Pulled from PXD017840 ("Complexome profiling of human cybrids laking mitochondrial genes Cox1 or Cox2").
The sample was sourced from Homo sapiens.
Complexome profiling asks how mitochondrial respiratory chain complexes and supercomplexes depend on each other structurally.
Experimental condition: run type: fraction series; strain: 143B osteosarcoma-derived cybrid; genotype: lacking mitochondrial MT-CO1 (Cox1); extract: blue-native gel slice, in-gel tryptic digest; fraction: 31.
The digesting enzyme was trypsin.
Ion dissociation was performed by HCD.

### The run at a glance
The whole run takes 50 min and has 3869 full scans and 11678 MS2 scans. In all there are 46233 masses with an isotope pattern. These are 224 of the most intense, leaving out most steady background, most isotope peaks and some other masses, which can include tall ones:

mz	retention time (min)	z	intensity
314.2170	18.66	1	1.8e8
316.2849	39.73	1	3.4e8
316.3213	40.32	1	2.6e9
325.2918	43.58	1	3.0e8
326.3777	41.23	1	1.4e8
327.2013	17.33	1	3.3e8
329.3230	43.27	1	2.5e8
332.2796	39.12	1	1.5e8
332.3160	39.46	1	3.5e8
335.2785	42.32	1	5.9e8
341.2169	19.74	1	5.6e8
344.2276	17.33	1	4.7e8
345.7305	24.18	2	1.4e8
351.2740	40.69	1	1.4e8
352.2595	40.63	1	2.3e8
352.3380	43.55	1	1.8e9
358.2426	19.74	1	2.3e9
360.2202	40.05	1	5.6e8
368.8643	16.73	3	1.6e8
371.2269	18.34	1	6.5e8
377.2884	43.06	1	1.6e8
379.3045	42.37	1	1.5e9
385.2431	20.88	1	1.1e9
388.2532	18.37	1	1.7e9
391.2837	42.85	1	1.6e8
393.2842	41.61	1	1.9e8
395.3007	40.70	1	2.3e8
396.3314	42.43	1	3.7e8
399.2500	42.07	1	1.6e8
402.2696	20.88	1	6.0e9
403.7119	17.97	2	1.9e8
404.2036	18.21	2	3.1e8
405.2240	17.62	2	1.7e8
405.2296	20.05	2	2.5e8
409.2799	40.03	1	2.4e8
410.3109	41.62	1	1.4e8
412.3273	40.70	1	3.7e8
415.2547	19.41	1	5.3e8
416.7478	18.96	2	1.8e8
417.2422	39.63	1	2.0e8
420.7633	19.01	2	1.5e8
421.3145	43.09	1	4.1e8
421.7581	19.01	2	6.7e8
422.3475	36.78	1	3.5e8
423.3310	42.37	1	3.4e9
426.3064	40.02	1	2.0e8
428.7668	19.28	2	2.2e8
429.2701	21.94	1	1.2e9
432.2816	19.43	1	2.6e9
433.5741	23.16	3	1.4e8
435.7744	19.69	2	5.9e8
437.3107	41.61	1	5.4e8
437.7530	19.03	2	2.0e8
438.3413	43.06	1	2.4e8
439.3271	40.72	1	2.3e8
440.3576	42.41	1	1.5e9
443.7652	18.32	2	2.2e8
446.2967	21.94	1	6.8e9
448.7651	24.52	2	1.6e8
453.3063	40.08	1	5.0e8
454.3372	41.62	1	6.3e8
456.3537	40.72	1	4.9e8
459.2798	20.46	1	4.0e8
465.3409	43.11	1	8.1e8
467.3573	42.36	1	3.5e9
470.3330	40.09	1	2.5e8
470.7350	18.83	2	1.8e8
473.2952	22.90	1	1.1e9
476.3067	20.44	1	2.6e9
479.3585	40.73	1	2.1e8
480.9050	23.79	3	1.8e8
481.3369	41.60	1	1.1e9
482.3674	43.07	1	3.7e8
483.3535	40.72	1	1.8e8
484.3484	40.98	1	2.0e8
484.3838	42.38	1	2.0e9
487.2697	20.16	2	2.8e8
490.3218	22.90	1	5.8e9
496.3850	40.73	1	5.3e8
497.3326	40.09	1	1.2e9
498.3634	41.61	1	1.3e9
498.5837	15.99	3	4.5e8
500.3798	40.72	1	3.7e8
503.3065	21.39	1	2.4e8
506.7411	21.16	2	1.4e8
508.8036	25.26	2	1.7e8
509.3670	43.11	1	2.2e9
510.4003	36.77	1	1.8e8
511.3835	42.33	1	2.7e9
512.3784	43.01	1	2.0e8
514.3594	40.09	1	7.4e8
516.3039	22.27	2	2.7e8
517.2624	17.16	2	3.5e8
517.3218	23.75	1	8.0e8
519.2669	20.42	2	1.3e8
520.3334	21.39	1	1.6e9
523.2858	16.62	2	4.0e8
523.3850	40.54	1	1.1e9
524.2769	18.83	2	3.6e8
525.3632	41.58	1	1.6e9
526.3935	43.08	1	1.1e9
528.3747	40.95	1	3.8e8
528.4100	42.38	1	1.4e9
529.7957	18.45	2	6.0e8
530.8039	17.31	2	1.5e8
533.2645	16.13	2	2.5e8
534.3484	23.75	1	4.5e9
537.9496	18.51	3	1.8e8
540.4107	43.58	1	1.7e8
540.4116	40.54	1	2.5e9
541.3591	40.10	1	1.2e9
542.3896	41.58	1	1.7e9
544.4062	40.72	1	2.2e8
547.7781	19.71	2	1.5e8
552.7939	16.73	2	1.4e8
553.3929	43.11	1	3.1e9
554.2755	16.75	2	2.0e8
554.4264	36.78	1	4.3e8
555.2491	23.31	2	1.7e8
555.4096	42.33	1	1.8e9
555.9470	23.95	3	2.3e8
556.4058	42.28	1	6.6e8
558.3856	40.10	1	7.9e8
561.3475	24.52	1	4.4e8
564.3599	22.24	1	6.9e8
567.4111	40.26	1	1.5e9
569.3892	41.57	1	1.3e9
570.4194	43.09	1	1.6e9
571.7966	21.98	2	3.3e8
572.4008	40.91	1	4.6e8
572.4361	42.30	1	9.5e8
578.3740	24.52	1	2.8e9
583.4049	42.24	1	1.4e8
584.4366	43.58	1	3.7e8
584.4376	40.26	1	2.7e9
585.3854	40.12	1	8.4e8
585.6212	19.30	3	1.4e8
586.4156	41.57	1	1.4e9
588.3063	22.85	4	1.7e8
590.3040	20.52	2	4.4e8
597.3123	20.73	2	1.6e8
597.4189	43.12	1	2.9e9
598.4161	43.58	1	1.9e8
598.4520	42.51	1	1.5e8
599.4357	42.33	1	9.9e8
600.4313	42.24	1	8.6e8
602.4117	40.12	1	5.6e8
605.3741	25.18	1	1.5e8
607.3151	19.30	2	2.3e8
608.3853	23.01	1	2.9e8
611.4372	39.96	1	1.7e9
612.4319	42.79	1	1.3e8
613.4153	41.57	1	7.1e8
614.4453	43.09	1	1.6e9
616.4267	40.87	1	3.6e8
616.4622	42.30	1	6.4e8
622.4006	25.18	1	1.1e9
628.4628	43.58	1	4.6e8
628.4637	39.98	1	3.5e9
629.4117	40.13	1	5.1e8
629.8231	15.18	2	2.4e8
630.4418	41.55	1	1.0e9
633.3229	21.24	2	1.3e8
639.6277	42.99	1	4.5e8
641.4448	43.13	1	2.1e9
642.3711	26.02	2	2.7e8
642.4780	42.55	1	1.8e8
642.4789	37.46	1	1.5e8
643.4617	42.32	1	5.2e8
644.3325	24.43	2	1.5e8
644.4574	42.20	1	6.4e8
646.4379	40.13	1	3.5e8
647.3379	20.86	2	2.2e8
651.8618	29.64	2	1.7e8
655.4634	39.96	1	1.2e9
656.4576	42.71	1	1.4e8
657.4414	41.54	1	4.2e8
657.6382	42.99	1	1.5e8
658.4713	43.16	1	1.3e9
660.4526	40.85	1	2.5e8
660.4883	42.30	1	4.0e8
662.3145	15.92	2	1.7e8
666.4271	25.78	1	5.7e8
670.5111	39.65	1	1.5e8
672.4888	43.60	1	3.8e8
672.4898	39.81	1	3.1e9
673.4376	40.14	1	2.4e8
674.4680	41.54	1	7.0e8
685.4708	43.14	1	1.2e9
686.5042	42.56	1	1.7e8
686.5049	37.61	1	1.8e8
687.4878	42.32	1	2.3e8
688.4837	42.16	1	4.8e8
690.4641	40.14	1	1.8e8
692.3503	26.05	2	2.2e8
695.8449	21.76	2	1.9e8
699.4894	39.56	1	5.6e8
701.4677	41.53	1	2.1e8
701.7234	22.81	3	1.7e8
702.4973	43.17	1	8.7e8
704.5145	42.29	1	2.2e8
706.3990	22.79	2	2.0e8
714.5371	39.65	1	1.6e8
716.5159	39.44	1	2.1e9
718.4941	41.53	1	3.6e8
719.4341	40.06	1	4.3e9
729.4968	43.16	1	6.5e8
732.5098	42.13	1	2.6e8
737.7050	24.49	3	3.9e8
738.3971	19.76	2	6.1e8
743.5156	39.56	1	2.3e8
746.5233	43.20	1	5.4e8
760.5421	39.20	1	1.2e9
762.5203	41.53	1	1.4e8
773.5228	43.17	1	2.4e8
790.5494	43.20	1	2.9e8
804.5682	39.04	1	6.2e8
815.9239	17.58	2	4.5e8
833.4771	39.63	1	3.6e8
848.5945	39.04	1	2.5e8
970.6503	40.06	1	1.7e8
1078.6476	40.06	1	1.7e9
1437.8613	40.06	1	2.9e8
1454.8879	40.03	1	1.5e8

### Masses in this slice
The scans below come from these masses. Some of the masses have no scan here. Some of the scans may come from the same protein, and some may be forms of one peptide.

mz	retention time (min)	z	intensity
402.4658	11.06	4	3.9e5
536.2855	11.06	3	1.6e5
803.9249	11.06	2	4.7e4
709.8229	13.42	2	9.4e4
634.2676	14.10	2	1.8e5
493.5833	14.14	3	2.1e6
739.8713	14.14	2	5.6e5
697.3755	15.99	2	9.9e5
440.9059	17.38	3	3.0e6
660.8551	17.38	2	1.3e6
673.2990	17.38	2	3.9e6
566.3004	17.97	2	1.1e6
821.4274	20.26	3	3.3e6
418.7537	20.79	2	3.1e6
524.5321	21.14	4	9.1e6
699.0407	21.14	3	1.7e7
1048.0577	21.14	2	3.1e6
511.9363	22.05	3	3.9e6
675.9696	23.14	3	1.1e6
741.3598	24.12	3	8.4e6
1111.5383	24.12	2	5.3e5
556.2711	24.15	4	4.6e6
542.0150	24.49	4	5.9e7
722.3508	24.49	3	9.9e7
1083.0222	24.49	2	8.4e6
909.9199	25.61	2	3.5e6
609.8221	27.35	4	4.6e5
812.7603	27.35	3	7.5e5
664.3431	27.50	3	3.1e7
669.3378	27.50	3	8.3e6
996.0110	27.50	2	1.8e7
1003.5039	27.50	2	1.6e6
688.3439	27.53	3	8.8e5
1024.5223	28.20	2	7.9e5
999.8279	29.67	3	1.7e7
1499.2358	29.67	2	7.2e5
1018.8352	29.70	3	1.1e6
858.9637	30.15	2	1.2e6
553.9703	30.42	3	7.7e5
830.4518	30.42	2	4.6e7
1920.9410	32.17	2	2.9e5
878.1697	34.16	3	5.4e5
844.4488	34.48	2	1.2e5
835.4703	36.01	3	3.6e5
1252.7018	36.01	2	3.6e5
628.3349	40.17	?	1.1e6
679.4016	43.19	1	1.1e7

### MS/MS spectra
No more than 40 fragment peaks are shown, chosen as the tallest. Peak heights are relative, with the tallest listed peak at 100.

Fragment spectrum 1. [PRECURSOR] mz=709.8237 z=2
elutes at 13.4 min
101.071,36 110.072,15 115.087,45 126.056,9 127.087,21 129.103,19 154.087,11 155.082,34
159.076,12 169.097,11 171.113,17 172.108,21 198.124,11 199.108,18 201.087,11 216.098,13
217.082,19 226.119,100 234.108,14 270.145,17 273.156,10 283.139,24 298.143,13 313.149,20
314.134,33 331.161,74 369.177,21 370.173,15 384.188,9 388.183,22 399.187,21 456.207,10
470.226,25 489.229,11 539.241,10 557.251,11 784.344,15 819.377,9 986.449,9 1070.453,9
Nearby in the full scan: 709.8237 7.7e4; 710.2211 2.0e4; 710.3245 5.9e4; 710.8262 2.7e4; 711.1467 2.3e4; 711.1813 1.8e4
Likeliest peptide: TPAEASSTGQTGPQS - 0.99
Fragment matches:
226.119 int. PQ
331.161 y(3)
101.071 Q immonium
155.082 int. GP
314.134 y(3)-17
470.226 b(5)
283.139 int. GPQ
388.183 y(4)
127.087 int. GP-28
399.187 b(4)
369.177 int. PAEA
313.149 y(3)-18
217.082 y(2)-17
199.108 b(2)
270.145 b(3)
171.113 a(2)
370.173 y(4)-18
784.344 b(9)-18
234.108 y(2)
216.098 y(2)-18
159.076 int. AS
169.097 int. PA
489.229 y(5)
557.251 b(6)
201.087 int. AE
198.124 int. PQ-28
456.207 int. PAEAS
539.241 b(6)-18
384.188 int. QTGP

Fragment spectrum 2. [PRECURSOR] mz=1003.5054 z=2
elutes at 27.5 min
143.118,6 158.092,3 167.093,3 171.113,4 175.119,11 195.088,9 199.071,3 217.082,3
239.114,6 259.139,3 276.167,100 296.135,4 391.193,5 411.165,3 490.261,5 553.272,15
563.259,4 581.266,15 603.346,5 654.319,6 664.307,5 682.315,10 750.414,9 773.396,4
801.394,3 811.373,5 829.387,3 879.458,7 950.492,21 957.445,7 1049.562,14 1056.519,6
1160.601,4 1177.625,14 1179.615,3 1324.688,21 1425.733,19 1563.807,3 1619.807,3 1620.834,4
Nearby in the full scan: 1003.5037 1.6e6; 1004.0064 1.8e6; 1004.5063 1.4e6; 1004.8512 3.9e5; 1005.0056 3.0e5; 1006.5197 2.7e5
Likeliest peptide: GLSEGHTFQVAEFIVDTR - 0.99
Fragment matches:
276.167 y(2)
950.492 y(8)
1324.688 y(11)
1425.733 y(12)
553.272 a(6)
581.266 b(6)
1177.625 y(10)
1049.562 y(9)
175.119 y(1)
682.315 b(7)
195.088 int. GH
750.414 y(6)
957.445 b(9)
879.458 y(7)
143.118 a(2)
239.114 int. HT
654.319 a(7)
1056.519 b(10)
811.373 b(8)-18
603.346 y(5)
391.193 y(3)
664.307 b(7)-18
490.261 y(4)
1160.601 y(10)-17
773.396 y(13)-17(2+)
171.113 b(2)
296.135 int. GHT
563.259 b(6)-18
199.071 int. SE-18
829.387 b(8)
158.092 y(1)-17
167.093 int. GH-28
217.082 int. SE
259.139 y(2)-17
411.165 int. SEGH
1619.807 y(14)
801.394 a(8)

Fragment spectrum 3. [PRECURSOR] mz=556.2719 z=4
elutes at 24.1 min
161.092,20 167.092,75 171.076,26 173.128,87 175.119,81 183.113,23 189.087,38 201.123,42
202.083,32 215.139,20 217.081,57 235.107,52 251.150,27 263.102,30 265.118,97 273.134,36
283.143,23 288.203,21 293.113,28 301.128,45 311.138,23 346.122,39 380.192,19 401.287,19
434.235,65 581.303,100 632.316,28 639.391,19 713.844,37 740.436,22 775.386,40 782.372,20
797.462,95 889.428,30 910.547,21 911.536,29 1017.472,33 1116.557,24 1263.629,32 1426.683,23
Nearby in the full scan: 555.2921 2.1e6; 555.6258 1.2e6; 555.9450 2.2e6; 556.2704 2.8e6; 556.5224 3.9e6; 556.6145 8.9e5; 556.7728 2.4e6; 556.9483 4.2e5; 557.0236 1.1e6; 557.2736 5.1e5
Likeliest peptide: VTSEELHYFVQNH[Carbamidomethyl]FTSAR - 0.90
Fragment matches:
581.303 y(5)
173.128 a(2)
175.119 y(1)
434.235 y(4)
217.081 int. SE
301.128 int. HY
201.123 b(2)
775.386 y(6)
346.122 int. SEE
189.087 int. TS
713.844 y(11)(2+)
273.134 int. HY-28
1017.472 y(8)
1263.629 y(10)
889.428 y(7)
632.316 y(10)(2+)
251.150 int. LH
171.076 int. TS-18
1116.557 y(9)
283.143 int. YF-28
183.113 b(2)-18
311.138 int. YF
1426.683 y(11)
782.372 y(12)(2+)
161.092 int. TS-28
380.192 int. ELH

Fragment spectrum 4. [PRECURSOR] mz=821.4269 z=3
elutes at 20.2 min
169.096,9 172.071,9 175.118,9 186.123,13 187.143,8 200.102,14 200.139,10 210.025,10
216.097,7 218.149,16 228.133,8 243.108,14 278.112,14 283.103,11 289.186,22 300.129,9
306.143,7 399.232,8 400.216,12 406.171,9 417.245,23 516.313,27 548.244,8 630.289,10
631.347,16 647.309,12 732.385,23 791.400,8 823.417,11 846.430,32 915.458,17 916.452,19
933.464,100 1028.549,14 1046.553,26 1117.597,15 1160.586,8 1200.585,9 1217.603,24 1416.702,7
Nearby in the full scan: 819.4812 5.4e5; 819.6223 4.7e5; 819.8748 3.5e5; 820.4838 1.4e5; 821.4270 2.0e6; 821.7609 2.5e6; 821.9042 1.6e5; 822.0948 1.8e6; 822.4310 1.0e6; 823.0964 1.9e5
Likeliest peptide: AAYNQVK[Carbamidomethyl]TIAQGNLSNTDVQAAK - 0.70
Fragment matches:
933.464 b(8)
846.430 y(8)
516.313 y(5)
1046.553 b(9)
1217.603 y(12)
417.245 y(4)
732.385 y(7)
289.186 y(3)
916.452 b(17)(2+)
915.458 b(8)-18
218.149 y(2)
631.347 y(6)
1117.597 b(10)
200.102 int. AQ
1028.549 b(9)-18
243.108 int. NQ
278.112 int. YN
400.216 y(4)-17
647.309 b(6)
630.289 b(6)-17
200.139 y(2)-18
172.071 int. GN
300.129 int. QGN
1200.585 y(12)-17
406.171 int. YNQ
548.244 b(5)
399.232 y(4)-18
1160.586 y(11)
228.133 int. QV
216.097 int. NT
306.143 b(3)
1416.702 b(13)

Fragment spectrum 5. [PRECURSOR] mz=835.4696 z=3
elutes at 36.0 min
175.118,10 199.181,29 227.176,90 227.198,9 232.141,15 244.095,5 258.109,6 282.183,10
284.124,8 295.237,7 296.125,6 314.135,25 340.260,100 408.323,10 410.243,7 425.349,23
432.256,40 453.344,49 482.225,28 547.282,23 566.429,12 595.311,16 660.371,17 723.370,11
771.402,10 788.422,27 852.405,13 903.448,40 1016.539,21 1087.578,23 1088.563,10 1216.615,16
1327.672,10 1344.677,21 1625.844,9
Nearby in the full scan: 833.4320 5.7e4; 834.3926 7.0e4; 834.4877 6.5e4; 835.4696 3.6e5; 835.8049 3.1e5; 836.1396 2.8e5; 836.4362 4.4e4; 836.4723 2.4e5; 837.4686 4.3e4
Likeliest peptide: LLLLIPTDPAIQEALDQLDSLGR - 0.99
Fragment matches:
340.260 b(3)
227.176 b(2)
453.344 b(4)
903.448 y(8)
432.256 y(4)
199.181 a(2)
482.225 int. PTDPA
788.422 y(7)
314.135 int. PTD
425.349 a(4)
1087.578 y(10)
547.282 y(5)
1016.539 y(9)
1344.677 y(12)
660.371 y(6)
595.311 int. PTDPAI
1216.615 y(11)
232.141 y(2)
566.429 b(5)
282.183 int. PAI
771.402 y(7)-17
175.118 y(1)
1625.844 y(15)
284.124 int. DPA
410.243 int. PAIQ
296.125 int. PTD-18
258.109 int. QE
244.095 int. DQ

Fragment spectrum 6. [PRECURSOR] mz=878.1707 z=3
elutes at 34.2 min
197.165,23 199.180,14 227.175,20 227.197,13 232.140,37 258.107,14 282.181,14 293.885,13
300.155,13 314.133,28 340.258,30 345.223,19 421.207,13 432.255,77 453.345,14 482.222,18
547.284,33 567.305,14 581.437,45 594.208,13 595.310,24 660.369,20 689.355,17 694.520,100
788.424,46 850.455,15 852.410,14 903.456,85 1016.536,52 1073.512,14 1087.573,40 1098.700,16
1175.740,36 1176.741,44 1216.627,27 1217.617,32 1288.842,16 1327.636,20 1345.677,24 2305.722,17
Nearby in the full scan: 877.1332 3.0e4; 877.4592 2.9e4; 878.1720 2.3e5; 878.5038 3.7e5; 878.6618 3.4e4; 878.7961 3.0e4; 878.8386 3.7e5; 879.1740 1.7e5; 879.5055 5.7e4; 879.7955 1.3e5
Against scan 5, the neutral mass is about 128.10 Da heavier. Recurring here: scan 5's y(4), y(5), y(6), y(7), y(8), y(9), y(10) and y(11). Moved by the same mass: that scan's b(4) to 581.437 (b(5) here), b(5) to 694.520 (b(6) here).
Likeliest peptide: KLLLLIPTDPAIQEALDQLDSLGR - 0.99
Fragment matches:
694.520 b(6)
903.456 y(8)
432.255 y(4)
1016.536 y(9)
788.424 y(7)
581.437 b(5)
1176.741 b(11) 13C
1087.573 y(10)
232.140 y(2)
1175.740 b(11)
547.284 y(5)
340.258 int. LLL
314.133 int. PTD
1216.627 y(11)
595.310 int. PTDPAI
1327.636 y(12)-17
660.369 y(6)
227.175 int. LL
345.223 y(3)
482.222 int. PTDPA
1288.842 b(12)
282.181 int. PAI
453.345 int. LLLL
199.180 int. LL-28
258.107 int. QE
300.155 int. ALD

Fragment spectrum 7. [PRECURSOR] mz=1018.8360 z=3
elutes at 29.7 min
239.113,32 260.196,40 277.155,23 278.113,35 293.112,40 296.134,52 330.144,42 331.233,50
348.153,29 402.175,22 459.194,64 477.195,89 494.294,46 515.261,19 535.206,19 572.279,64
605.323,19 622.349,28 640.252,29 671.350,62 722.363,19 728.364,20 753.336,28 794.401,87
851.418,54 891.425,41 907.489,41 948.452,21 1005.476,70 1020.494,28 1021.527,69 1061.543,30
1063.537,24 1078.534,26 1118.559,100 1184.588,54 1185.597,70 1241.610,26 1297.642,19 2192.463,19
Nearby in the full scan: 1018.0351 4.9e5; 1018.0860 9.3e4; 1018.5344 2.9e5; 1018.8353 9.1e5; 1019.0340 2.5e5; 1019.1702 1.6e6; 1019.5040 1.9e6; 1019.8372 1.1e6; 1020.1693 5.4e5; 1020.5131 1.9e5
Likeliest peptide: [Carbamidomethyl]-THYIVGYNLPSYEYLYNLGDQYALK - 0.45; TH[Carbamidomethyl]YIVGYNLPSYEYLYNLGDQYALK - 0.25
Too few site-determining ions to place the modification firmly.
Fragment matches, taking the likeliest candidate:
1118.559 b(9)
477.195 int. PSYE
794.401 y(7)
1185.597 y(10) 13C
1005.476 b(8)
1021.527 y(9)
572.279 b(4)
459.194 b(3)
671.350 b(5)
1184.588 y(10)
296.134 b(2)
331.233 y(3)
494.294 y(4)
330.144 int. PSY-18
907.489 y(8)
891.425 b(7)
293.112 int. YE
260.196 y(2)
278.113 int. YN
348.153 int. PSY
622.349 y(5)
277.155 int. YI
728.364 b(6)
722.363 y(12)-17(2+)
605.323 y(5)-17

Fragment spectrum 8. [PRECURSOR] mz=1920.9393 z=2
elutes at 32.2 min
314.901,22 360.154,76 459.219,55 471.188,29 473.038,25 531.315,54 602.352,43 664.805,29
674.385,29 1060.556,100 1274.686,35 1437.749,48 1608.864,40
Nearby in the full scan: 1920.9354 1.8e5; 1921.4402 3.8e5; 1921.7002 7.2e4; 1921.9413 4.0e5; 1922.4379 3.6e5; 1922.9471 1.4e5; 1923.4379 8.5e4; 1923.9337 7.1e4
Likeliest peptide: ATQQPFDVSAFNASYSDSGLFGIYTISQATAAGDVIK - 0.60
Fragment matches:
1060.556 y(11)
360.154 int. PFD
459.219 int. PFDV
531.315 y(5)
1437.749 y(14)
602.352 y(6)
1274.686 y(13)

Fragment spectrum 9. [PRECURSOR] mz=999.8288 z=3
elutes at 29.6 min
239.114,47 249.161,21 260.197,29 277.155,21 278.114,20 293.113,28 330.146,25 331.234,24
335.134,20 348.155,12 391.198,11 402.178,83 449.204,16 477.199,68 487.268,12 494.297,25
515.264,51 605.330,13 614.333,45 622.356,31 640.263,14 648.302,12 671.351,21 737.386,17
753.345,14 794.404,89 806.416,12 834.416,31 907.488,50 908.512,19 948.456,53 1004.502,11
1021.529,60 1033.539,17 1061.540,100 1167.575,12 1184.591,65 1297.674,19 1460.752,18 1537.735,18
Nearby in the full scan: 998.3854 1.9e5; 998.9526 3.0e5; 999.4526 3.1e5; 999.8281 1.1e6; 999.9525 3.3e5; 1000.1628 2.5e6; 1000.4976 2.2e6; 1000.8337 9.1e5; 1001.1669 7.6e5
Likeliest peptide: THYIVGYNLPSYEYLYNLGDQYALK - 0.99
Fragment matches:
1061.540 b(9)
794.404 y(7)
402.178 b(3)
477.199 int. PSYE
1184.591 y(10)
1021.529 y(9)
948.456 b(8)
515.264 b(4)
907.488 y(8)
239.114 b(2)
614.333 b(5)
834.416 b(7)
622.356 y(5)
260.197 y(2)
293.113 int. YE
330.146 int. PSY-18
494.297 y(4)
331.234 y(3)
671.351 b(6)
249.161 int. YI-28
277.155 int. YI
278.114 int. YN
335.134 int. GYN
1297.674 y(11)
1460.752 y(12)
1537.735 b(13)
737.386 y(6)
753.345 int. PSYEYL
640.263 int. PSYEY
605.330 y(5)-17
487.268 a(4)
1167.575 y(10)-17
806.416 a(7)
348.155 int. PSY
391.198 int. YNL
1004.502 y(9)-17

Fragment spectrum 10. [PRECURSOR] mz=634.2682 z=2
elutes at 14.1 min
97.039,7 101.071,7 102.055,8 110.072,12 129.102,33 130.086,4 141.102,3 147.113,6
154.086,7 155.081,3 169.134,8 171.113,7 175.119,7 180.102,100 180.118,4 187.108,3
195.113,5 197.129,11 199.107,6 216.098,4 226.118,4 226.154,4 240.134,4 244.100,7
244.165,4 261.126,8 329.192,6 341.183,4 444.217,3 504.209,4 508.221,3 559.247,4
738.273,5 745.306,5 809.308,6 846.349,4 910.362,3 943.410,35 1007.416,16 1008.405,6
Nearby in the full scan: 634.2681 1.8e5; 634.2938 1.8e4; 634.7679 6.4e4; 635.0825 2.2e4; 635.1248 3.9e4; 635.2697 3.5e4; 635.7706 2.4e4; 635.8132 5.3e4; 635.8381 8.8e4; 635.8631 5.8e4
Likeliest peptide: LM[Oxidation]PTADDDM[Oxidation]AR - 0.90
Fragment matches:
943.410 y(9)-64
1007.416 y(9)
197.129 b(2)-64
261.126 b(2)
175.119 y(1)
809.308 y(7)
329.192 y(3)-64
738.273 y(6)
504.209 y(9)(2+)
559.247 y(5)-64
508.221 y(4)
444.217 y(4)-64
910.362 y(8)

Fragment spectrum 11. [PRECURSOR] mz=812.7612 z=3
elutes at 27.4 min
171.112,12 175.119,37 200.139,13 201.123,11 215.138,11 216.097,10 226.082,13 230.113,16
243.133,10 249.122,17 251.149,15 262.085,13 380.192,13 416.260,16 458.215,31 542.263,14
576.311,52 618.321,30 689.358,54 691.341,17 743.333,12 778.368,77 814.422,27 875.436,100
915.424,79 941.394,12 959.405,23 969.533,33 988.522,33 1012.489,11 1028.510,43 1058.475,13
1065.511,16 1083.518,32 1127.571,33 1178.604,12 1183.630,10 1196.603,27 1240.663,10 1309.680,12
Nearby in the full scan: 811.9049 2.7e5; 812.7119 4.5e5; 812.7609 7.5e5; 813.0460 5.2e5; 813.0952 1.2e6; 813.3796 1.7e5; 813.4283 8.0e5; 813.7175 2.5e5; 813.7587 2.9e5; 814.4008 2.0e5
Likeliest peptide: EFGNLHNTVALLVLHSDVSSQR - 0.90
Fragment matches:
915.424 y(8)
778.368 y(7)
576.311 y(5)
1028.510 y(9)
175.119 y(1)
1127.571 y(10)
1083.518 b(10)
458.215 y(8)(2+)
1196.603 b(11)
249.122 a(2)
691.341 y(6)
1065.511 b(10)-18
251.149 int. LH
542.263 b(10)(2+)
1309.680 b(12)
171.112 int. VA
1178.604 b(11)-18
1012.489 b(9)
201.123 int. TV
1240.663 y(11)
216.097 int. NT

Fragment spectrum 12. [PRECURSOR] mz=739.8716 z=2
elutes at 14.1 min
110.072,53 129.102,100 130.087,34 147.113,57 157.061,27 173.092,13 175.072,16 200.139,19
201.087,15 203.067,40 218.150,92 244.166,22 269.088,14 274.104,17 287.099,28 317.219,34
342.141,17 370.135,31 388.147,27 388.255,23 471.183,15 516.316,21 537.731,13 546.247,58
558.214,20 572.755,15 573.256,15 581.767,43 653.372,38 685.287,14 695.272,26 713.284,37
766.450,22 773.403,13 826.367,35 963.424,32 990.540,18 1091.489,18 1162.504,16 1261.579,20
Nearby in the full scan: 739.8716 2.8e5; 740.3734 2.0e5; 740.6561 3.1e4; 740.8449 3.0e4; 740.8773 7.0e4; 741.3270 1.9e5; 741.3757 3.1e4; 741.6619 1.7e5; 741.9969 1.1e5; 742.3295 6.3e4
Likeliest peptide: [Formyl]-GSNTTSHLHQAVAK - 0.90
Fragment matches:
129.102 y(1)-18
218.150 y(2)
546.247 b(10)(2+)
147.113 y(1)
110.072 H immonium
581.767 b(11)(2+)
653.372 y(6)
713.284 b(7)
826.367 b(8)
317.219 y(3)
130.087 y(1)-17
963.424 b(9)
370.135 b(4)-18
287.099 b(3)
388.147 b(4)
695.272 b(7)-18
388.255 y(4)
766.450 y(7)
516.316 y(5)
558.214 b(6)-18
1261.579 b(12)
200.139 y(2)-18
1091.489 b(10)
990.540 y(9)
573.256 b(11)-17(2+)
572.755 b(11)-18(2+)
471.183 b(5)-18
685.287 a(7)
269.088 b(3)-18
537.731 b(10)-17(2+)

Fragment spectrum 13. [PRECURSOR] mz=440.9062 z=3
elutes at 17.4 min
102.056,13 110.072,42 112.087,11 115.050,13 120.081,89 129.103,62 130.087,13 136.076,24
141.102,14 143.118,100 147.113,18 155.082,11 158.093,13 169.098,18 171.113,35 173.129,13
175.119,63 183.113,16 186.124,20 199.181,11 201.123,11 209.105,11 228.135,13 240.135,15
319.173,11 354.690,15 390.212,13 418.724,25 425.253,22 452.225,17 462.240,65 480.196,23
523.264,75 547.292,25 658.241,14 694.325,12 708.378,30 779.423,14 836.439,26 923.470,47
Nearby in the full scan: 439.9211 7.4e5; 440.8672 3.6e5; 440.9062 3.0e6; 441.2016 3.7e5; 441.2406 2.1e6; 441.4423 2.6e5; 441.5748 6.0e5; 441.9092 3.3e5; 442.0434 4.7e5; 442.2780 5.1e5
Likeliest peptide: GGLGLSGAK[Carbamidomethyl]ANYR - 0.90
Fragment matches:
143.118 int. GL-28
523.264 y(4)
462.240 y(8)(2+)
175.119 y(1)
923.470 y(8)
171.113 int. GL
708.378 y(5)
836.439 y(7)
547.292 y(10)(2+)
418.724 y(7)(2+)
136.076 Y immonium
452.225 y(3)
183.113 int. LS-18
354.690 y(5)(2+)
779.423 y(6)
115.050 b(2)
158.093 y(1)-17
228.135 b(3)
390.212 y(6)(2+)
173.129 int. LS-28
112.087 R-17 immonium
201.123 int. LS

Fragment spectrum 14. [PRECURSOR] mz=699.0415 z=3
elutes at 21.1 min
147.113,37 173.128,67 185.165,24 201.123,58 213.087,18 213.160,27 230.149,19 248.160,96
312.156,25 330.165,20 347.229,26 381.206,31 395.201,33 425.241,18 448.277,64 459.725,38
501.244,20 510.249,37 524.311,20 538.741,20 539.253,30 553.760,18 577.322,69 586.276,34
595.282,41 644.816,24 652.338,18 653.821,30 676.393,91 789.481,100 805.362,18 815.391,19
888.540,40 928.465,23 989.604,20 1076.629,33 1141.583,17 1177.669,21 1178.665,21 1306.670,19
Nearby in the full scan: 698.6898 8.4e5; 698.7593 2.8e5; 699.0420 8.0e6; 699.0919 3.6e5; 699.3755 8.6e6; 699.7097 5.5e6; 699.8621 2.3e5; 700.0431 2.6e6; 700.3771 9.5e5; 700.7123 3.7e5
Likeliest peptide: LSGGHSLHETSTVLVETVTK - 0.99
Fragment matches:
789.481 y(7)
248.160 y(2)
676.393 y(6)
577.322 y(5)
173.128 a(2)
448.277 y(4)
201.123 b(2)
595.282 b(12)-18(2+)
888.540 y(8)
459.725 b(9)(2+)
510.249 b(10)(2+)
147.113 y(1)
395.201 b(8)(2+)
1076.629 y(10)
653.821 b(13)(2+)
539.253 b(6)
213.160 int. VL
347.229 y(3)
312.156 int. VET-18
644.816 b(13)-18(2+)
185.165 int. VL-28
1178.665 y(11) 13C
1177.669 y(11)
989.604 y(9)
330.165 int. VET
501.244 b(10)-18(2+)
230.149 a(3)
553.760 b(11)(2+)
652.338 b(7)

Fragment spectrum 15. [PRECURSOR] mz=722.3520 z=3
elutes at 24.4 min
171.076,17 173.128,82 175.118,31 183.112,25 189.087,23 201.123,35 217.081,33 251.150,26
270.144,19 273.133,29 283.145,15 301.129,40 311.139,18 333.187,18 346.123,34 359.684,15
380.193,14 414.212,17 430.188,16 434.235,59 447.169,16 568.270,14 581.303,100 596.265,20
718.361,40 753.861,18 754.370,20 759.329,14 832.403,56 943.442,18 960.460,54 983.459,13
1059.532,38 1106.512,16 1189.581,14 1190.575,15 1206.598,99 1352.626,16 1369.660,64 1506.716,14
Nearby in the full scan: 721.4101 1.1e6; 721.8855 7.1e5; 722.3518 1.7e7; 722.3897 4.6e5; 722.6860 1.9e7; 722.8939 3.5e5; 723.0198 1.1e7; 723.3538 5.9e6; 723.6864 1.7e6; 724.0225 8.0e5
Compared with scan 3, this peptide measures about 57.02 Da lighter. Recurring here: that scan's b(2), y(1), y(4) and y(5). Shifted by that mass: scan 3's y(6) to 718.361, y(7) to 832.403, y(8) to 960.460, y(9) to 1059.532, y(10) to 1206.598.
Likeliest peptide: VTSEELHYFVQNHFTSAR - 0.99
Fragment matches:
581.303 y(5)
1206.598 y(10)
173.128 a(2)
1369.660 y(11)
434.235 y(4)
832.403 y(7)
960.460 y(8)
718.361 y(6)
301.129 int. HY
1059.532 y(9)
201.123 b(2)
346.123 int. SEE
217.081 int. SE
175.118 y(1)
273.133 int. HY-28
251.150 int. LH
183.112 b(2)-18
189.087 int. TS
270.144 b(3)-18
311.139 int. YF
943.442 y(8)-17
333.187 y(3)
753.861 y(12)(2+)
414.212 int. LHY
171.076 int. TS-18
1352.626 y(11)-17
447.169 int. TSEE
1106.512 b(9)
283.145 int. YF-28
359.684 y(6)(2+)
1190.575 y(10)-17 13C
1189.581 y(10)-17
1506.716 y(12)
380.193 int. ELH

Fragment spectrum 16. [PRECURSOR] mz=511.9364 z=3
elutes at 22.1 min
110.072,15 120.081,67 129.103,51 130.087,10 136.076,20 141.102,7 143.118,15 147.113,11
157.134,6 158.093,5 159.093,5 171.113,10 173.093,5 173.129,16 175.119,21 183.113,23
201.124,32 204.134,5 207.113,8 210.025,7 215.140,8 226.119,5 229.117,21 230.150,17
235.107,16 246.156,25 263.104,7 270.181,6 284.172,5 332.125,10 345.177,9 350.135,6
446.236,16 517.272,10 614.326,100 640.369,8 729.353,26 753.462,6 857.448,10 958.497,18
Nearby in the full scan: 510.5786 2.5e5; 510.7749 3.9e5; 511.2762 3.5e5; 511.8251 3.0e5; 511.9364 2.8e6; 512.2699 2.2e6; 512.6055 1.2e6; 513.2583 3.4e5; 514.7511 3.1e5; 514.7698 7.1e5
Likeliest peptide: LDFSITKDPAAEAR - 0.99
Fragment matches:
614.326 y(6)
120.081 F immonium
201.124 a(2)
729.353 y(7)
246.156 y(2)
175.119 y(1)
229.117 b(2)
958.497 y(9)
230.150 int. TK
235.107 int. FS
446.236 y(4)
857.448 y(8)
517.272 y(5)
332.125 int. DFS-18
345.177 int. TKD
215.140 int. IT
207.113 int. FS-28
263.104 int. DF
350.135 int. DFS
158.093 y(1)-17

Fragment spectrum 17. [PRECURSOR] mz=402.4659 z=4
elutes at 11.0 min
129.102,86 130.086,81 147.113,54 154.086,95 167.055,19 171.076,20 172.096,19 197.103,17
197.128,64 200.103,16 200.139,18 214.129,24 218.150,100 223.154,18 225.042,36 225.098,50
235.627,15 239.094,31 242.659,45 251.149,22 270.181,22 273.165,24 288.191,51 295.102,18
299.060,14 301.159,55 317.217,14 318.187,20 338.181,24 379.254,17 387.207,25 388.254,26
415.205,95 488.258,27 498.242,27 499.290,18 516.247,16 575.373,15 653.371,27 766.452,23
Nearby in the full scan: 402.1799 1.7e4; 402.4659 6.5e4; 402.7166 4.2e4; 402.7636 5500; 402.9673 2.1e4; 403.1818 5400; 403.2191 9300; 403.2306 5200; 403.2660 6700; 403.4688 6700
Against scan 12, this peptide measures about 128.11 Da heavier. Recurring here: scan 12's y(1), y(2), y(3), y(4), y(6) and y(7). Moved by the same mass: scan 12's b(3) to 415.205 (b(4) here), b(4) to 516.247 (b(5) here).
Likeliest peptide: RGSNTTSHLHQAVAK - 0.99
Fragment matches:
218.150 y(2)
415.205 b(4)
129.102 y(1)-18
130.086 y(1)-17
301.159 b(3)
147.113 y(1)
225.098 int. SH
498.242 b(5)-18
488.258 a(5)
653.371 y(6)
388.254 y(4)
387.207 a(4)
273.165 a(3)
338.181 int. SHL
214.129 b(2)
766.452 y(7)
251.149 int. HL
200.139 y(2)-18
223.154 int. HL-28
499.290 y(5)-17
197.103 b(2)-17
516.247 b(5)
200.103 int. QA
317.217 y(3)

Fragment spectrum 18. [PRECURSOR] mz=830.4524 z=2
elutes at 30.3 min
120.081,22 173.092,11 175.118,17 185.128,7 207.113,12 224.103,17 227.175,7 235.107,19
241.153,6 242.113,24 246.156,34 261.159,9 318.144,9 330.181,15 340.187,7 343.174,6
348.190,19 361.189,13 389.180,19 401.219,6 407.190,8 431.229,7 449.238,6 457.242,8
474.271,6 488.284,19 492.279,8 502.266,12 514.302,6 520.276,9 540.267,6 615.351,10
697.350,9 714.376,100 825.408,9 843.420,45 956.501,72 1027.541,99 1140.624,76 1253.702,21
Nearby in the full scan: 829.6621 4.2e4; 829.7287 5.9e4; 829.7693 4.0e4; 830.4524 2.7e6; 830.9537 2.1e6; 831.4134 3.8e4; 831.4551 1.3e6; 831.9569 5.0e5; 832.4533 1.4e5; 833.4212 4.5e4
Likeliest peptide: ATSFLLALEPELEAR - 0.99
Fragment matches:
714.376 y(6)
1027.541 y(9)
1140.624 y(10)
956.501 y(8)
843.420 y(7)
246.156 y(2)
242.113 b(3)-18
120.081 F immonium
1253.702 y(11)
235.107 int. SF
488.284 y(4)
389.180 b(4)-18
348.190 int. SFL
175.118 y(1)
330.181 int. SFL-18
207.113 int. SF-28
502.266 b(5)-18
173.092 b(2)
615.351 b(6)-18
261.159 int. FL
825.408 y(7)-18
697.350 y(6)-17
520.276 b(5)
407.190 b(4)
492.279 a(5)
185.128 int. LA
227.175 int. LL
340.187 int. LEP
449.238 int. TSFL
540.267 int. PELEA

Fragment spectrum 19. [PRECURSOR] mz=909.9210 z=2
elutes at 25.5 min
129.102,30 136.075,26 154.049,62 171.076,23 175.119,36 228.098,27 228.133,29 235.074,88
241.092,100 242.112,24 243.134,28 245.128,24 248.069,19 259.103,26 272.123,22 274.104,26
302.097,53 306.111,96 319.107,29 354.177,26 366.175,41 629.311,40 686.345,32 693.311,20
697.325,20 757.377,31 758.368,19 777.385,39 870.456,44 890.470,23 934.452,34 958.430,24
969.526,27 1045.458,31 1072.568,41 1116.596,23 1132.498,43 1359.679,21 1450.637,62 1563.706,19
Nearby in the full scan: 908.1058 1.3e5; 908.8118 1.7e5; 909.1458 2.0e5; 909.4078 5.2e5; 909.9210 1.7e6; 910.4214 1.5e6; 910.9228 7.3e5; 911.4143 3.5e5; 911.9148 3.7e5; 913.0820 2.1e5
Likeliest peptide: unidentified

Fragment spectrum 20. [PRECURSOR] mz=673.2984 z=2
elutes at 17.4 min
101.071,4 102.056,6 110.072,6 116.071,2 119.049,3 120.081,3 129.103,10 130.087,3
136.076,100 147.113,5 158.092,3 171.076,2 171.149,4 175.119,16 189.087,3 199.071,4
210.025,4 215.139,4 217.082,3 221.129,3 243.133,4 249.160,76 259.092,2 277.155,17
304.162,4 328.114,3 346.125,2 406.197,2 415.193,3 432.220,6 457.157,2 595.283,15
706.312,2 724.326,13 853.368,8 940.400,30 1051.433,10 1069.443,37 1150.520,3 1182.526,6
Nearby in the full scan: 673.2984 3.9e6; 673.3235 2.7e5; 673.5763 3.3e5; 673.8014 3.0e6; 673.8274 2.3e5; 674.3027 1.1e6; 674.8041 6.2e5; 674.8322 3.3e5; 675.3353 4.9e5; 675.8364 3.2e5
Likeliest peptide: YLESEEYQER - 0.99
Fragment matches:
136.076 Y immonium
249.160 a(2)
1069.443 y(8)
940.400 y(7)
277.155 b(2)
175.119 y(1)
595.283 y(4)
724.326 y(5)
1051.433 y(8)-18
853.368 y(6)
102.056 E immonium
1182.526 y(9)
432.220 y(3)
243.133 int. LE
304.162 y(2)
199.071 int. ES-18
215.139 int. LE-28
101.071 Q immonium
328.114 int. ESE-18
415.193 y(3)-17
217.082 int. ES
189.087 int. ES-28
158.092 y(1)-17
706.312 y(5)-18
406.197 b(3)
259.092 int. EE
346.125 int. ESE

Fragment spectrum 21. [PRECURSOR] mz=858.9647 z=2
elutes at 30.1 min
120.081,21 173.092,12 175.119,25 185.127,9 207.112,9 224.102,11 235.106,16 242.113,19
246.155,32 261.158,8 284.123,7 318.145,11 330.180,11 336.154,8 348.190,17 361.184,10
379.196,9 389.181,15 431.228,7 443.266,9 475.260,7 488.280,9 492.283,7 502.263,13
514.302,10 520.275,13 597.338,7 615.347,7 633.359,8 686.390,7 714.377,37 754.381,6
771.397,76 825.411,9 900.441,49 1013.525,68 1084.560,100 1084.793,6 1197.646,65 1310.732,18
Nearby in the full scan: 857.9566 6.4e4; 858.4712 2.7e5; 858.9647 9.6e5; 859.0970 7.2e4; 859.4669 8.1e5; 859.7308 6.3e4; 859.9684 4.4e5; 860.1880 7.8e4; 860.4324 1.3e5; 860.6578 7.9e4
Compared with scan 18, the neutral mass is about 57.02 Da heavier. Shared peaks include scan 18's b(2), b(5), y(1), y(2) and y(4). Moved by the same mass: that scan's y(6) to 771.397, y(7) to 900.441, y(8) to 1013.525, y(9) to 1084.560, y(10) to 1197.646.
Likeliest peptide: ATSFLLALEPE[Carbamidomethyl]LEAR - 0.50; ATSFLLALE[Carbamidomethyl]PELEAR - 0.20
Too few site-determining ions to place the modification firmly.
Fragment matches, taking the likeliest candidate:
1084.560 y(9)
771.397 y(6)
1013.525 y(8)
1197.646 y(10)
900.441 y(7)
246.155 y(2)
175.119 y(1)
120.081 F immonium
242.113 b(3)-18
1310.732 y(11)
348.190 int. SFL
235.106 int. SF
389.181 b(4)-18
502.263 b(5)-18
520.275 b(5)
173.092 b(2)
318.145 int. TSF-18
330.180 int. SFL-18
207.112 int. SF-28
488.280 y(4)
185.127 int. LA
336.154 int. TSF
261.158 int. FL
633.359 b(6)
492.283 a(5)
615.347 b(6)-18
686.390 b(7)-18
284.123 int. PE[Carbamidomethyl]

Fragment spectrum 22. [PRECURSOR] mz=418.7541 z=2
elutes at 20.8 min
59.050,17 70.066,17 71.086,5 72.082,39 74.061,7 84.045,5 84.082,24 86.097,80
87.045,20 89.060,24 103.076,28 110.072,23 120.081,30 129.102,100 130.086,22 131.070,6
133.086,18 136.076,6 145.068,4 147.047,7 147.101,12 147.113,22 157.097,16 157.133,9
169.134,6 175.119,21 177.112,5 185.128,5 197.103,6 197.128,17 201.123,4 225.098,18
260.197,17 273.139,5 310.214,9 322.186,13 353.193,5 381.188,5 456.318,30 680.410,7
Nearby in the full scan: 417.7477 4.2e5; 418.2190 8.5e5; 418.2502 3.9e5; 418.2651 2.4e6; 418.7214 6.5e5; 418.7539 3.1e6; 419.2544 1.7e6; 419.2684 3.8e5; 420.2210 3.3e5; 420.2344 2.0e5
Likeliest peptide: GVSHPVLK - 0.95
Fragment matches:
129.102 a(2)
86.097 L/I immonium
72.082 V immonium
456.318 y(4)
84.082 K-17 immonium
110.072 H immonium
130.086 y(1)-17
147.113 y(1)
225.098 int. SH
70.066 P immonium
260.197 y(2)
197.128 int. PV
157.097 b(2)
310.214 int. PVL
680.410 y(6)
169.134 int. PV-28
197.103 int. SH-28
353.193 a(4)
381.188 b(4)

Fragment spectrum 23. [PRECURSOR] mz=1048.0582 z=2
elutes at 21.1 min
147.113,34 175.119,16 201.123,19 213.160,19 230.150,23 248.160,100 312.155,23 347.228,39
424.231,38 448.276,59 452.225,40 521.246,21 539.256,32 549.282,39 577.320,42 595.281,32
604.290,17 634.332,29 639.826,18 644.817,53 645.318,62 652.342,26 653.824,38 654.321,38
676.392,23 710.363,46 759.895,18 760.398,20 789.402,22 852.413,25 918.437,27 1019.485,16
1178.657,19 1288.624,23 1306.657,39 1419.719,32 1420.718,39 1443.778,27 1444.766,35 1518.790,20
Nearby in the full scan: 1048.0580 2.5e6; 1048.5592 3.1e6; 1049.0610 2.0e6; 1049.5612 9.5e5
Same neutral mass as scan 14, in a different charge state and at about the same time. The peaks in common include that scan's b(7), b(13)(2+), y(1), y(2), y(3), y(4), y(5) and y(6).
Likeliest peptide: LSGGHSLHETSTVLVETVTK - 0.99
Fragment matches:
248.160 y(2)
645.318 b(13)-18(2+) 13C
448.276 y(4)
644.817 b(13)-18(2+)
710.363 b(14)(2+)
577.320 y(5)
452.225 b(5)
347.228 y(3)
1420.718 b(14) 13C
424.231 a(5)
654.321 b(13)(2+) 13C
653.824 b(13)(2+)
147.113 y(1)
1419.719 b(14)
595.281 b(12)-18(2+)
539.256 b(6)
634.332 b(7)-18
918.437 b(9)
1443.778 y(13)
652.342 b(7)
1288.624 b(13)-18
676.392 y(6)
230.150 a(3)
789.402 b(8)
521.246 b(6)-18
1518.790 b(15)
760.398 b(15)(2+) 13C
213.160 int. VL
201.123 b(2)
759.895 b(15)(2+)
604.290 b(12)(2+)
1019.485 b(10)

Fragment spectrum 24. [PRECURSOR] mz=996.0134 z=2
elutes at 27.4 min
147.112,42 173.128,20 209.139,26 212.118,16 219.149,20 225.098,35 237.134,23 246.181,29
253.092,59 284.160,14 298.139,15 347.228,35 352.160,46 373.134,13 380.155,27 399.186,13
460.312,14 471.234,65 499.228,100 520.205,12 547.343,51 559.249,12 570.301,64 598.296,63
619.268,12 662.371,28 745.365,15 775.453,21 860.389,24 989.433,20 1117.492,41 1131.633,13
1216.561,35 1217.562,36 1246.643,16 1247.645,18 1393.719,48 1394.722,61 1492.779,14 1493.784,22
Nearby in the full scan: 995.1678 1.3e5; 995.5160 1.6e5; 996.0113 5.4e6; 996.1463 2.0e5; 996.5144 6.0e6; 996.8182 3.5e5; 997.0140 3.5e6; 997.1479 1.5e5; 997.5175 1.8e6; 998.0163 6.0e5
Likeliest peptide: FVDHVFDEQVIDSLTVK - 0.99
Fragment matches:
499.228 b(4)
471.234 a(4)
570.301 a(5)
598.296 b(5)
1394.722 y(12) 13C
253.092 int. DH
547.343 y(5)
1393.719 y(12)
352.160 int. VDH
147.112 y(1)
1117.492 b(9)
1217.562 b(10) 13C
225.098 int. DH-28
347.228 y(3)
1216.561 b(10)
246.181 y(2)
662.371 y(6)
209.139 int. HV-28
860.389 b(7)
237.134 int. HV
1493.784 y(13) 13C
775.453 y(7)
219.149 a(2)
989.433 b(8)
1247.645 y(11) 13C
1246.643 y(11)
745.365 b(6)
460.312 y(4)
1492.779 y(13)
373.134 int. DEQ
559.249 b(9)(2+)
520.205 int. FDEQ

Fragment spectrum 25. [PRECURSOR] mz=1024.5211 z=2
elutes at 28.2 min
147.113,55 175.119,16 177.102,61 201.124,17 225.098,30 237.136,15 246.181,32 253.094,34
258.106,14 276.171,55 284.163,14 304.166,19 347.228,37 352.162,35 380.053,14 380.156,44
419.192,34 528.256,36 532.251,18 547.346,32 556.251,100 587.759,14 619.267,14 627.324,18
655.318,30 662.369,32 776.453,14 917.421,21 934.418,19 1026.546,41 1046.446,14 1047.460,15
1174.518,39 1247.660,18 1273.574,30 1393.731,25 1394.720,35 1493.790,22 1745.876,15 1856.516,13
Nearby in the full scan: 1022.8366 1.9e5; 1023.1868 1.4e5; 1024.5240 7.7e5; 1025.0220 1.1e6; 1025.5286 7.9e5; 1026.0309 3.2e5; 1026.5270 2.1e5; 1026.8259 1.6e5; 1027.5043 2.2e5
Against scan 24, the neutral mass is about 57.02 Da heavier. Recurring here: scan 24's y(1), y(2), y(3), y(5), y(6) and y(12). Moved by the same mass: scan 24's b(4) to 556.251, b(5) to 655.318, b(7) to 917.421, b(8) to 1046.446, b(9) to 1174.518.
Likeliest peptide: [Carbamidomethyl]-FVDHVFDEQVIDSLTVK - 0.65
Fragment matches:
556.251 b(4)
177.102 a(1)
147.113 y(1)
276.171 a(2)
1174.518 b(9)
347.228 y(3)
528.256 a(4)
352.162 int. VDH
253.094 int. DH
419.192 b(3)
662.369 y(6)
547.346 y(5)
246.181 y(2)
655.318 b(5)
1273.574 b(10)
225.098 int. DH-28
1393.731 y(12)
917.421 b(7)
304.166 b(2)
627.324 a(5)
201.124 int. SL
237.136 int. HV
258.106 int. EQ
1046.446 b(8)
587.759 b(9)(2+)

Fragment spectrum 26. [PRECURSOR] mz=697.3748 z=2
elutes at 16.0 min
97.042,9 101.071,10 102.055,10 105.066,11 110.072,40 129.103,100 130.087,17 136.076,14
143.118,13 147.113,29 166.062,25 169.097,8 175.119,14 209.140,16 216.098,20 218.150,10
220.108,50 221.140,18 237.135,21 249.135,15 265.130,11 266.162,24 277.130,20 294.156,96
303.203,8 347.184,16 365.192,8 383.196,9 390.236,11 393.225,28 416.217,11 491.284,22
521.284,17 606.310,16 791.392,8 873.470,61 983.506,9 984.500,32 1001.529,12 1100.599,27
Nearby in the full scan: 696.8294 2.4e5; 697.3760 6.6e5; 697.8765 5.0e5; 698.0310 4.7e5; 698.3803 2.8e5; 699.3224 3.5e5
Likeliest peptide: VH[Carbamidomethyl]VQPAVDTSGVK - 0.40; [Carbamidomethyl]-VHVQPAVDTSGVK - 0.30
Too few site-determining ions to place the modification firmly.
Fragment matches, taking the likeliest candidate:
129.103 y(1)-18
294.156 b(2)
873.470 y(9)
110.072 H immonium
984.500 y(10)-17
147.113 y(1)
393.225 b(3)
1100.599 y(11)
266.162 a(2)
491.284 y(5)
130.087 y(1)-17
521.284 b(4)
606.310 y(6)
1001.529 y(10)
390.236 y(4)
101.071 Q immonium
383.196 int. PAVD
303.203 y(3)
169.097 int. PA

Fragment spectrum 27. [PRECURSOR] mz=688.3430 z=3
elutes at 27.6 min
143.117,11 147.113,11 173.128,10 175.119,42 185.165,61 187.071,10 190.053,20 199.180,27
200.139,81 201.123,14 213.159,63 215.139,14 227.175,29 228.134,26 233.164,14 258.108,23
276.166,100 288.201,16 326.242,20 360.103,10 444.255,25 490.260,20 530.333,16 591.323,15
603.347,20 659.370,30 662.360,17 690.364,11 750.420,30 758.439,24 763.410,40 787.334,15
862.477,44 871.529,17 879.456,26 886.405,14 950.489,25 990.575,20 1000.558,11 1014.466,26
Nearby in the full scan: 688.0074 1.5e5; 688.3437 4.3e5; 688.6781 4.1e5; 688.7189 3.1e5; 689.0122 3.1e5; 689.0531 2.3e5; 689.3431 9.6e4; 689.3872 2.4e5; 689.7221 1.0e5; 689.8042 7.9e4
Compared with scan 2, the neutral mass is about 57.01 Da heavier. The peaks in common include scan 2's y(1), y(2), y(4), y(5), y(6), y(7) and y(8). Shifted by that mass: that scan's b(8) to 886.405, b(9) to 1014.466.
Likeliest peptide: [Carbamidomethyl]-GLSEGHTFQVAEFIVDTR - 0.70
Fragment matches:
276.166 y(2)
200.139 a(2)
175.119 y(1)
750.420 y(6)
228.134 b(2)
1014.466 b(9)
879.456 y(7)
950.489 y(8)
490.260 y(4)
603.347 y(5)
886.405 b(8)

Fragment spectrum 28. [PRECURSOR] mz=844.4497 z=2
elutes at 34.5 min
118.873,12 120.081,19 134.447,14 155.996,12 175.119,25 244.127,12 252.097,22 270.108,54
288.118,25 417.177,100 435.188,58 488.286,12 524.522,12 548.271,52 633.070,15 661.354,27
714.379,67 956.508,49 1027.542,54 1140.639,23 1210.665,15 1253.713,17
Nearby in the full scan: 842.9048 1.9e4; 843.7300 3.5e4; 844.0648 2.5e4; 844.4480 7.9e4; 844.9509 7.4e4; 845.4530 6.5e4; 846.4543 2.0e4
Relative to scan 18, this peptide measures about 27.99 Da heavier. Recurring here: scan 18's y(1), y(4), y(6), y(8), y(9), y(10) and y(11). Moved by the same mass: scan 18's b(4) to 435.188, b(5) to 548.271.
Likeliest peptide: [Formyl]-ATSFLLALEPELEAR - 0.90
Fragment matches:
417.177 b(4)-18
714.379 y(6)
435.188 b(4)
1027.542 y(9)
270.108 b(3)-18
548.271 b(5)
956.508 y(8)
661.354 b(6)
288.118 b(3)
175.119 y(1)
1140.639 y(10)
120.081 F immonium
1253.713 y(11)
488.286 y(4)

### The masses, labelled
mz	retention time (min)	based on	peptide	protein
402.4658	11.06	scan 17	RGSNTTSHLHQAVAK	UQCRC2
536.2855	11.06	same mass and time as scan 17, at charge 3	RGSNTTSHLHQAVAK	UQCRC2
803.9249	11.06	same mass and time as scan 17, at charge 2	RGSNTTSHLHQAVAK	UQCRC2
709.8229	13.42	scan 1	TPAEASSTGQTGPQS	MRPS18B
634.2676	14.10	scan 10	LM[Oxidation]PTADDDM[Oxidation]AR	USP24
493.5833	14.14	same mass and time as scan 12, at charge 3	[Formyl]-GSNTTSHLHQAVAK	UQCRC2
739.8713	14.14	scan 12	[Formyl]-GSNTTSHLHQAVAK	UQCRC2
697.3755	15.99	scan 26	VH[Carbamidomethyl]VQPAVDTSGVK (only a guess)	FLNC, if the peptide is right
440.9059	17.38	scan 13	GGLGLSGAK[Carbamidomethyl]ANYR	UQCRC2
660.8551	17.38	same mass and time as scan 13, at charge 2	GGLGLSGAK[Carbamidomethyl]ANYR	UQCRC2
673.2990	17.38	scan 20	YLESEEYQER	MRPS18B
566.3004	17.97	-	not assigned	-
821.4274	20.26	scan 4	AAYNQVK[Carbamidomethyl]TIAQGNLSNTDVQAAK (uncertain)	UQCRC2, if the peptide is right
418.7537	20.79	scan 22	GVSHPVLK	UQCRC2
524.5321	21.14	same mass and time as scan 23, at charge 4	LSGGHSLHETSTVLVETVTK	FLNC
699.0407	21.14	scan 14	LSGGHSLHETSTVLVETVTK	FLNC
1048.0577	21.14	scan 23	LSGGHSLHETSTVLVETVTK	FLNC
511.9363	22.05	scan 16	LDFSITKDPAAEAR	RPN1
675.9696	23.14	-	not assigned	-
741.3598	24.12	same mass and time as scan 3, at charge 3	VTSEELHYFVQNH[Carbamidomethyl]FTSAR	UQCRC2
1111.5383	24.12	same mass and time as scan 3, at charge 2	VTSEELHYFVQNH[Carbamidomethyl]FTSAR	UQCRC2
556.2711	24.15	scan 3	VTSEELHYFVQNH[Carbamidomethyl]FTSAR	UQCRC2
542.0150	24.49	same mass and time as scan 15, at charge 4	VTSEELHYFVQNHFTSAR	UQCRC2
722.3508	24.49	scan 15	VTSEELHYFVQNHFTSAR	UQCRC2
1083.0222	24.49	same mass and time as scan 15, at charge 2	VTSEELHYFVQNHFTSAR	UQCRC2
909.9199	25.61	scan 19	not assigned	-
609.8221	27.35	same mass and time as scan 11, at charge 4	EFGNLHNTVALLVLHSDVSSQR	USP24
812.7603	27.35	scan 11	EFGNLHNTVALLVLHSDVSSQR	USP24
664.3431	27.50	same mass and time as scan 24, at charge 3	FVDHVFDEQVIDSLTVK	RPN1
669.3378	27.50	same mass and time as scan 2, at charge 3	GLSEGHTFQVAEFIVDTR	FLNC
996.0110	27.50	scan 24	FVDHVFDEQVIDSLTVK	RPN1
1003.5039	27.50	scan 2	GLSEGHTFQVAEFIVDTR	FLNC
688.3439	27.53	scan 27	[Carbamidomethyl]-GLSEGHTFQVAEFIVDTR (uncertain)	FLNC, if the peptide is right
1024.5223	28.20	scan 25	[Carbamidomethyl]-FVDHVFDEQVIDSLTVK (uncertain)	RPN1, if the peptide is right
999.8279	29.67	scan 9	THYIVGYNLPSYEYLYNLGDQYALK	RPN1
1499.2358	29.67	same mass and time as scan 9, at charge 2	THYIVGYNLPSYEYLYNLGDQYALK	RPN1
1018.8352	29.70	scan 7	[Carbamidomethyl]-THYIVGYNLPSYEYLYNLGDQYALK (only a guess)	RPN1, if the peptide is right
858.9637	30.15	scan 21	ATSFLLALEPE[Carbamidomethyl]LEAR (uncertain)	RPN1, if the peptide is right
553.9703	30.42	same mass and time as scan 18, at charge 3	ATSFLLALEPELEAR	RPN1
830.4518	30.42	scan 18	ATSFLLALEPELEAR	RPN1
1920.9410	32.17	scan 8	ATQQPFDVSAFNASYSDSGLFGIYTISQATAAGDVIK (uncertain)	UQCRC2, if the peptide is right
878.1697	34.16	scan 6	KLLLLIPTDPAIQEALDQLDSLGR	USP24
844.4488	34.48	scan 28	[Formyl]-ATSFLLALEPELEAR	RPN1
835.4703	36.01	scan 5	LLLLIPTDPAIQEALDQLDSLGR	USP24
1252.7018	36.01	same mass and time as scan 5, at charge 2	LLLLIPTDPAIQEALDQLDSLGR	USP24
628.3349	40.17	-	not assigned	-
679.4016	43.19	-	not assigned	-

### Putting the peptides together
- Scans 1 and 20: 2 peptides of Small ribosomal subunit protein mS40 (MRPS18B, Q9Y676). These scans cover residues 58-67 and 242-256 of its 258 residues.
- Scans 2, 14 and 23: 2 peptides of Filamin-C (FLNC, Q14315). These scans cover residues 2050-2067 and 2597-2616 of its 2725 residues. Scans 26 and 27 may belong here too.
- Scans 3, 12, 13, 15, 17 and 22: 5 peptides of Cytochrome b-c1 complex subunit 2, mitochondrial (UQCRC2, P22695). These scans cover residues 200-217, 224-231, 242-254 and 301-315 of its 453 residues. Scans 4 and 8 may belong here too.
- Scans 5, 6, 10 and 11: 4 peptides of Ubiquitin carboxyl-terminal hydrolase 24 (USP24, Q9UPU5). These scans cover residues 1103-1126, 1185-1195 and 2336-2357 of its 2620 residues.
- Scans 9, 16, 18, 24 and 28: 4 peptides of Dolichyl-diphosphooligosaccharide--protein glycosyltransferase subunit 1 (RPN1, P04843). These scans cover residues 66-80, 328-352, 355-371 and 459-472 of its 607 residues. Scans 7, 21 and 25 may belong here too.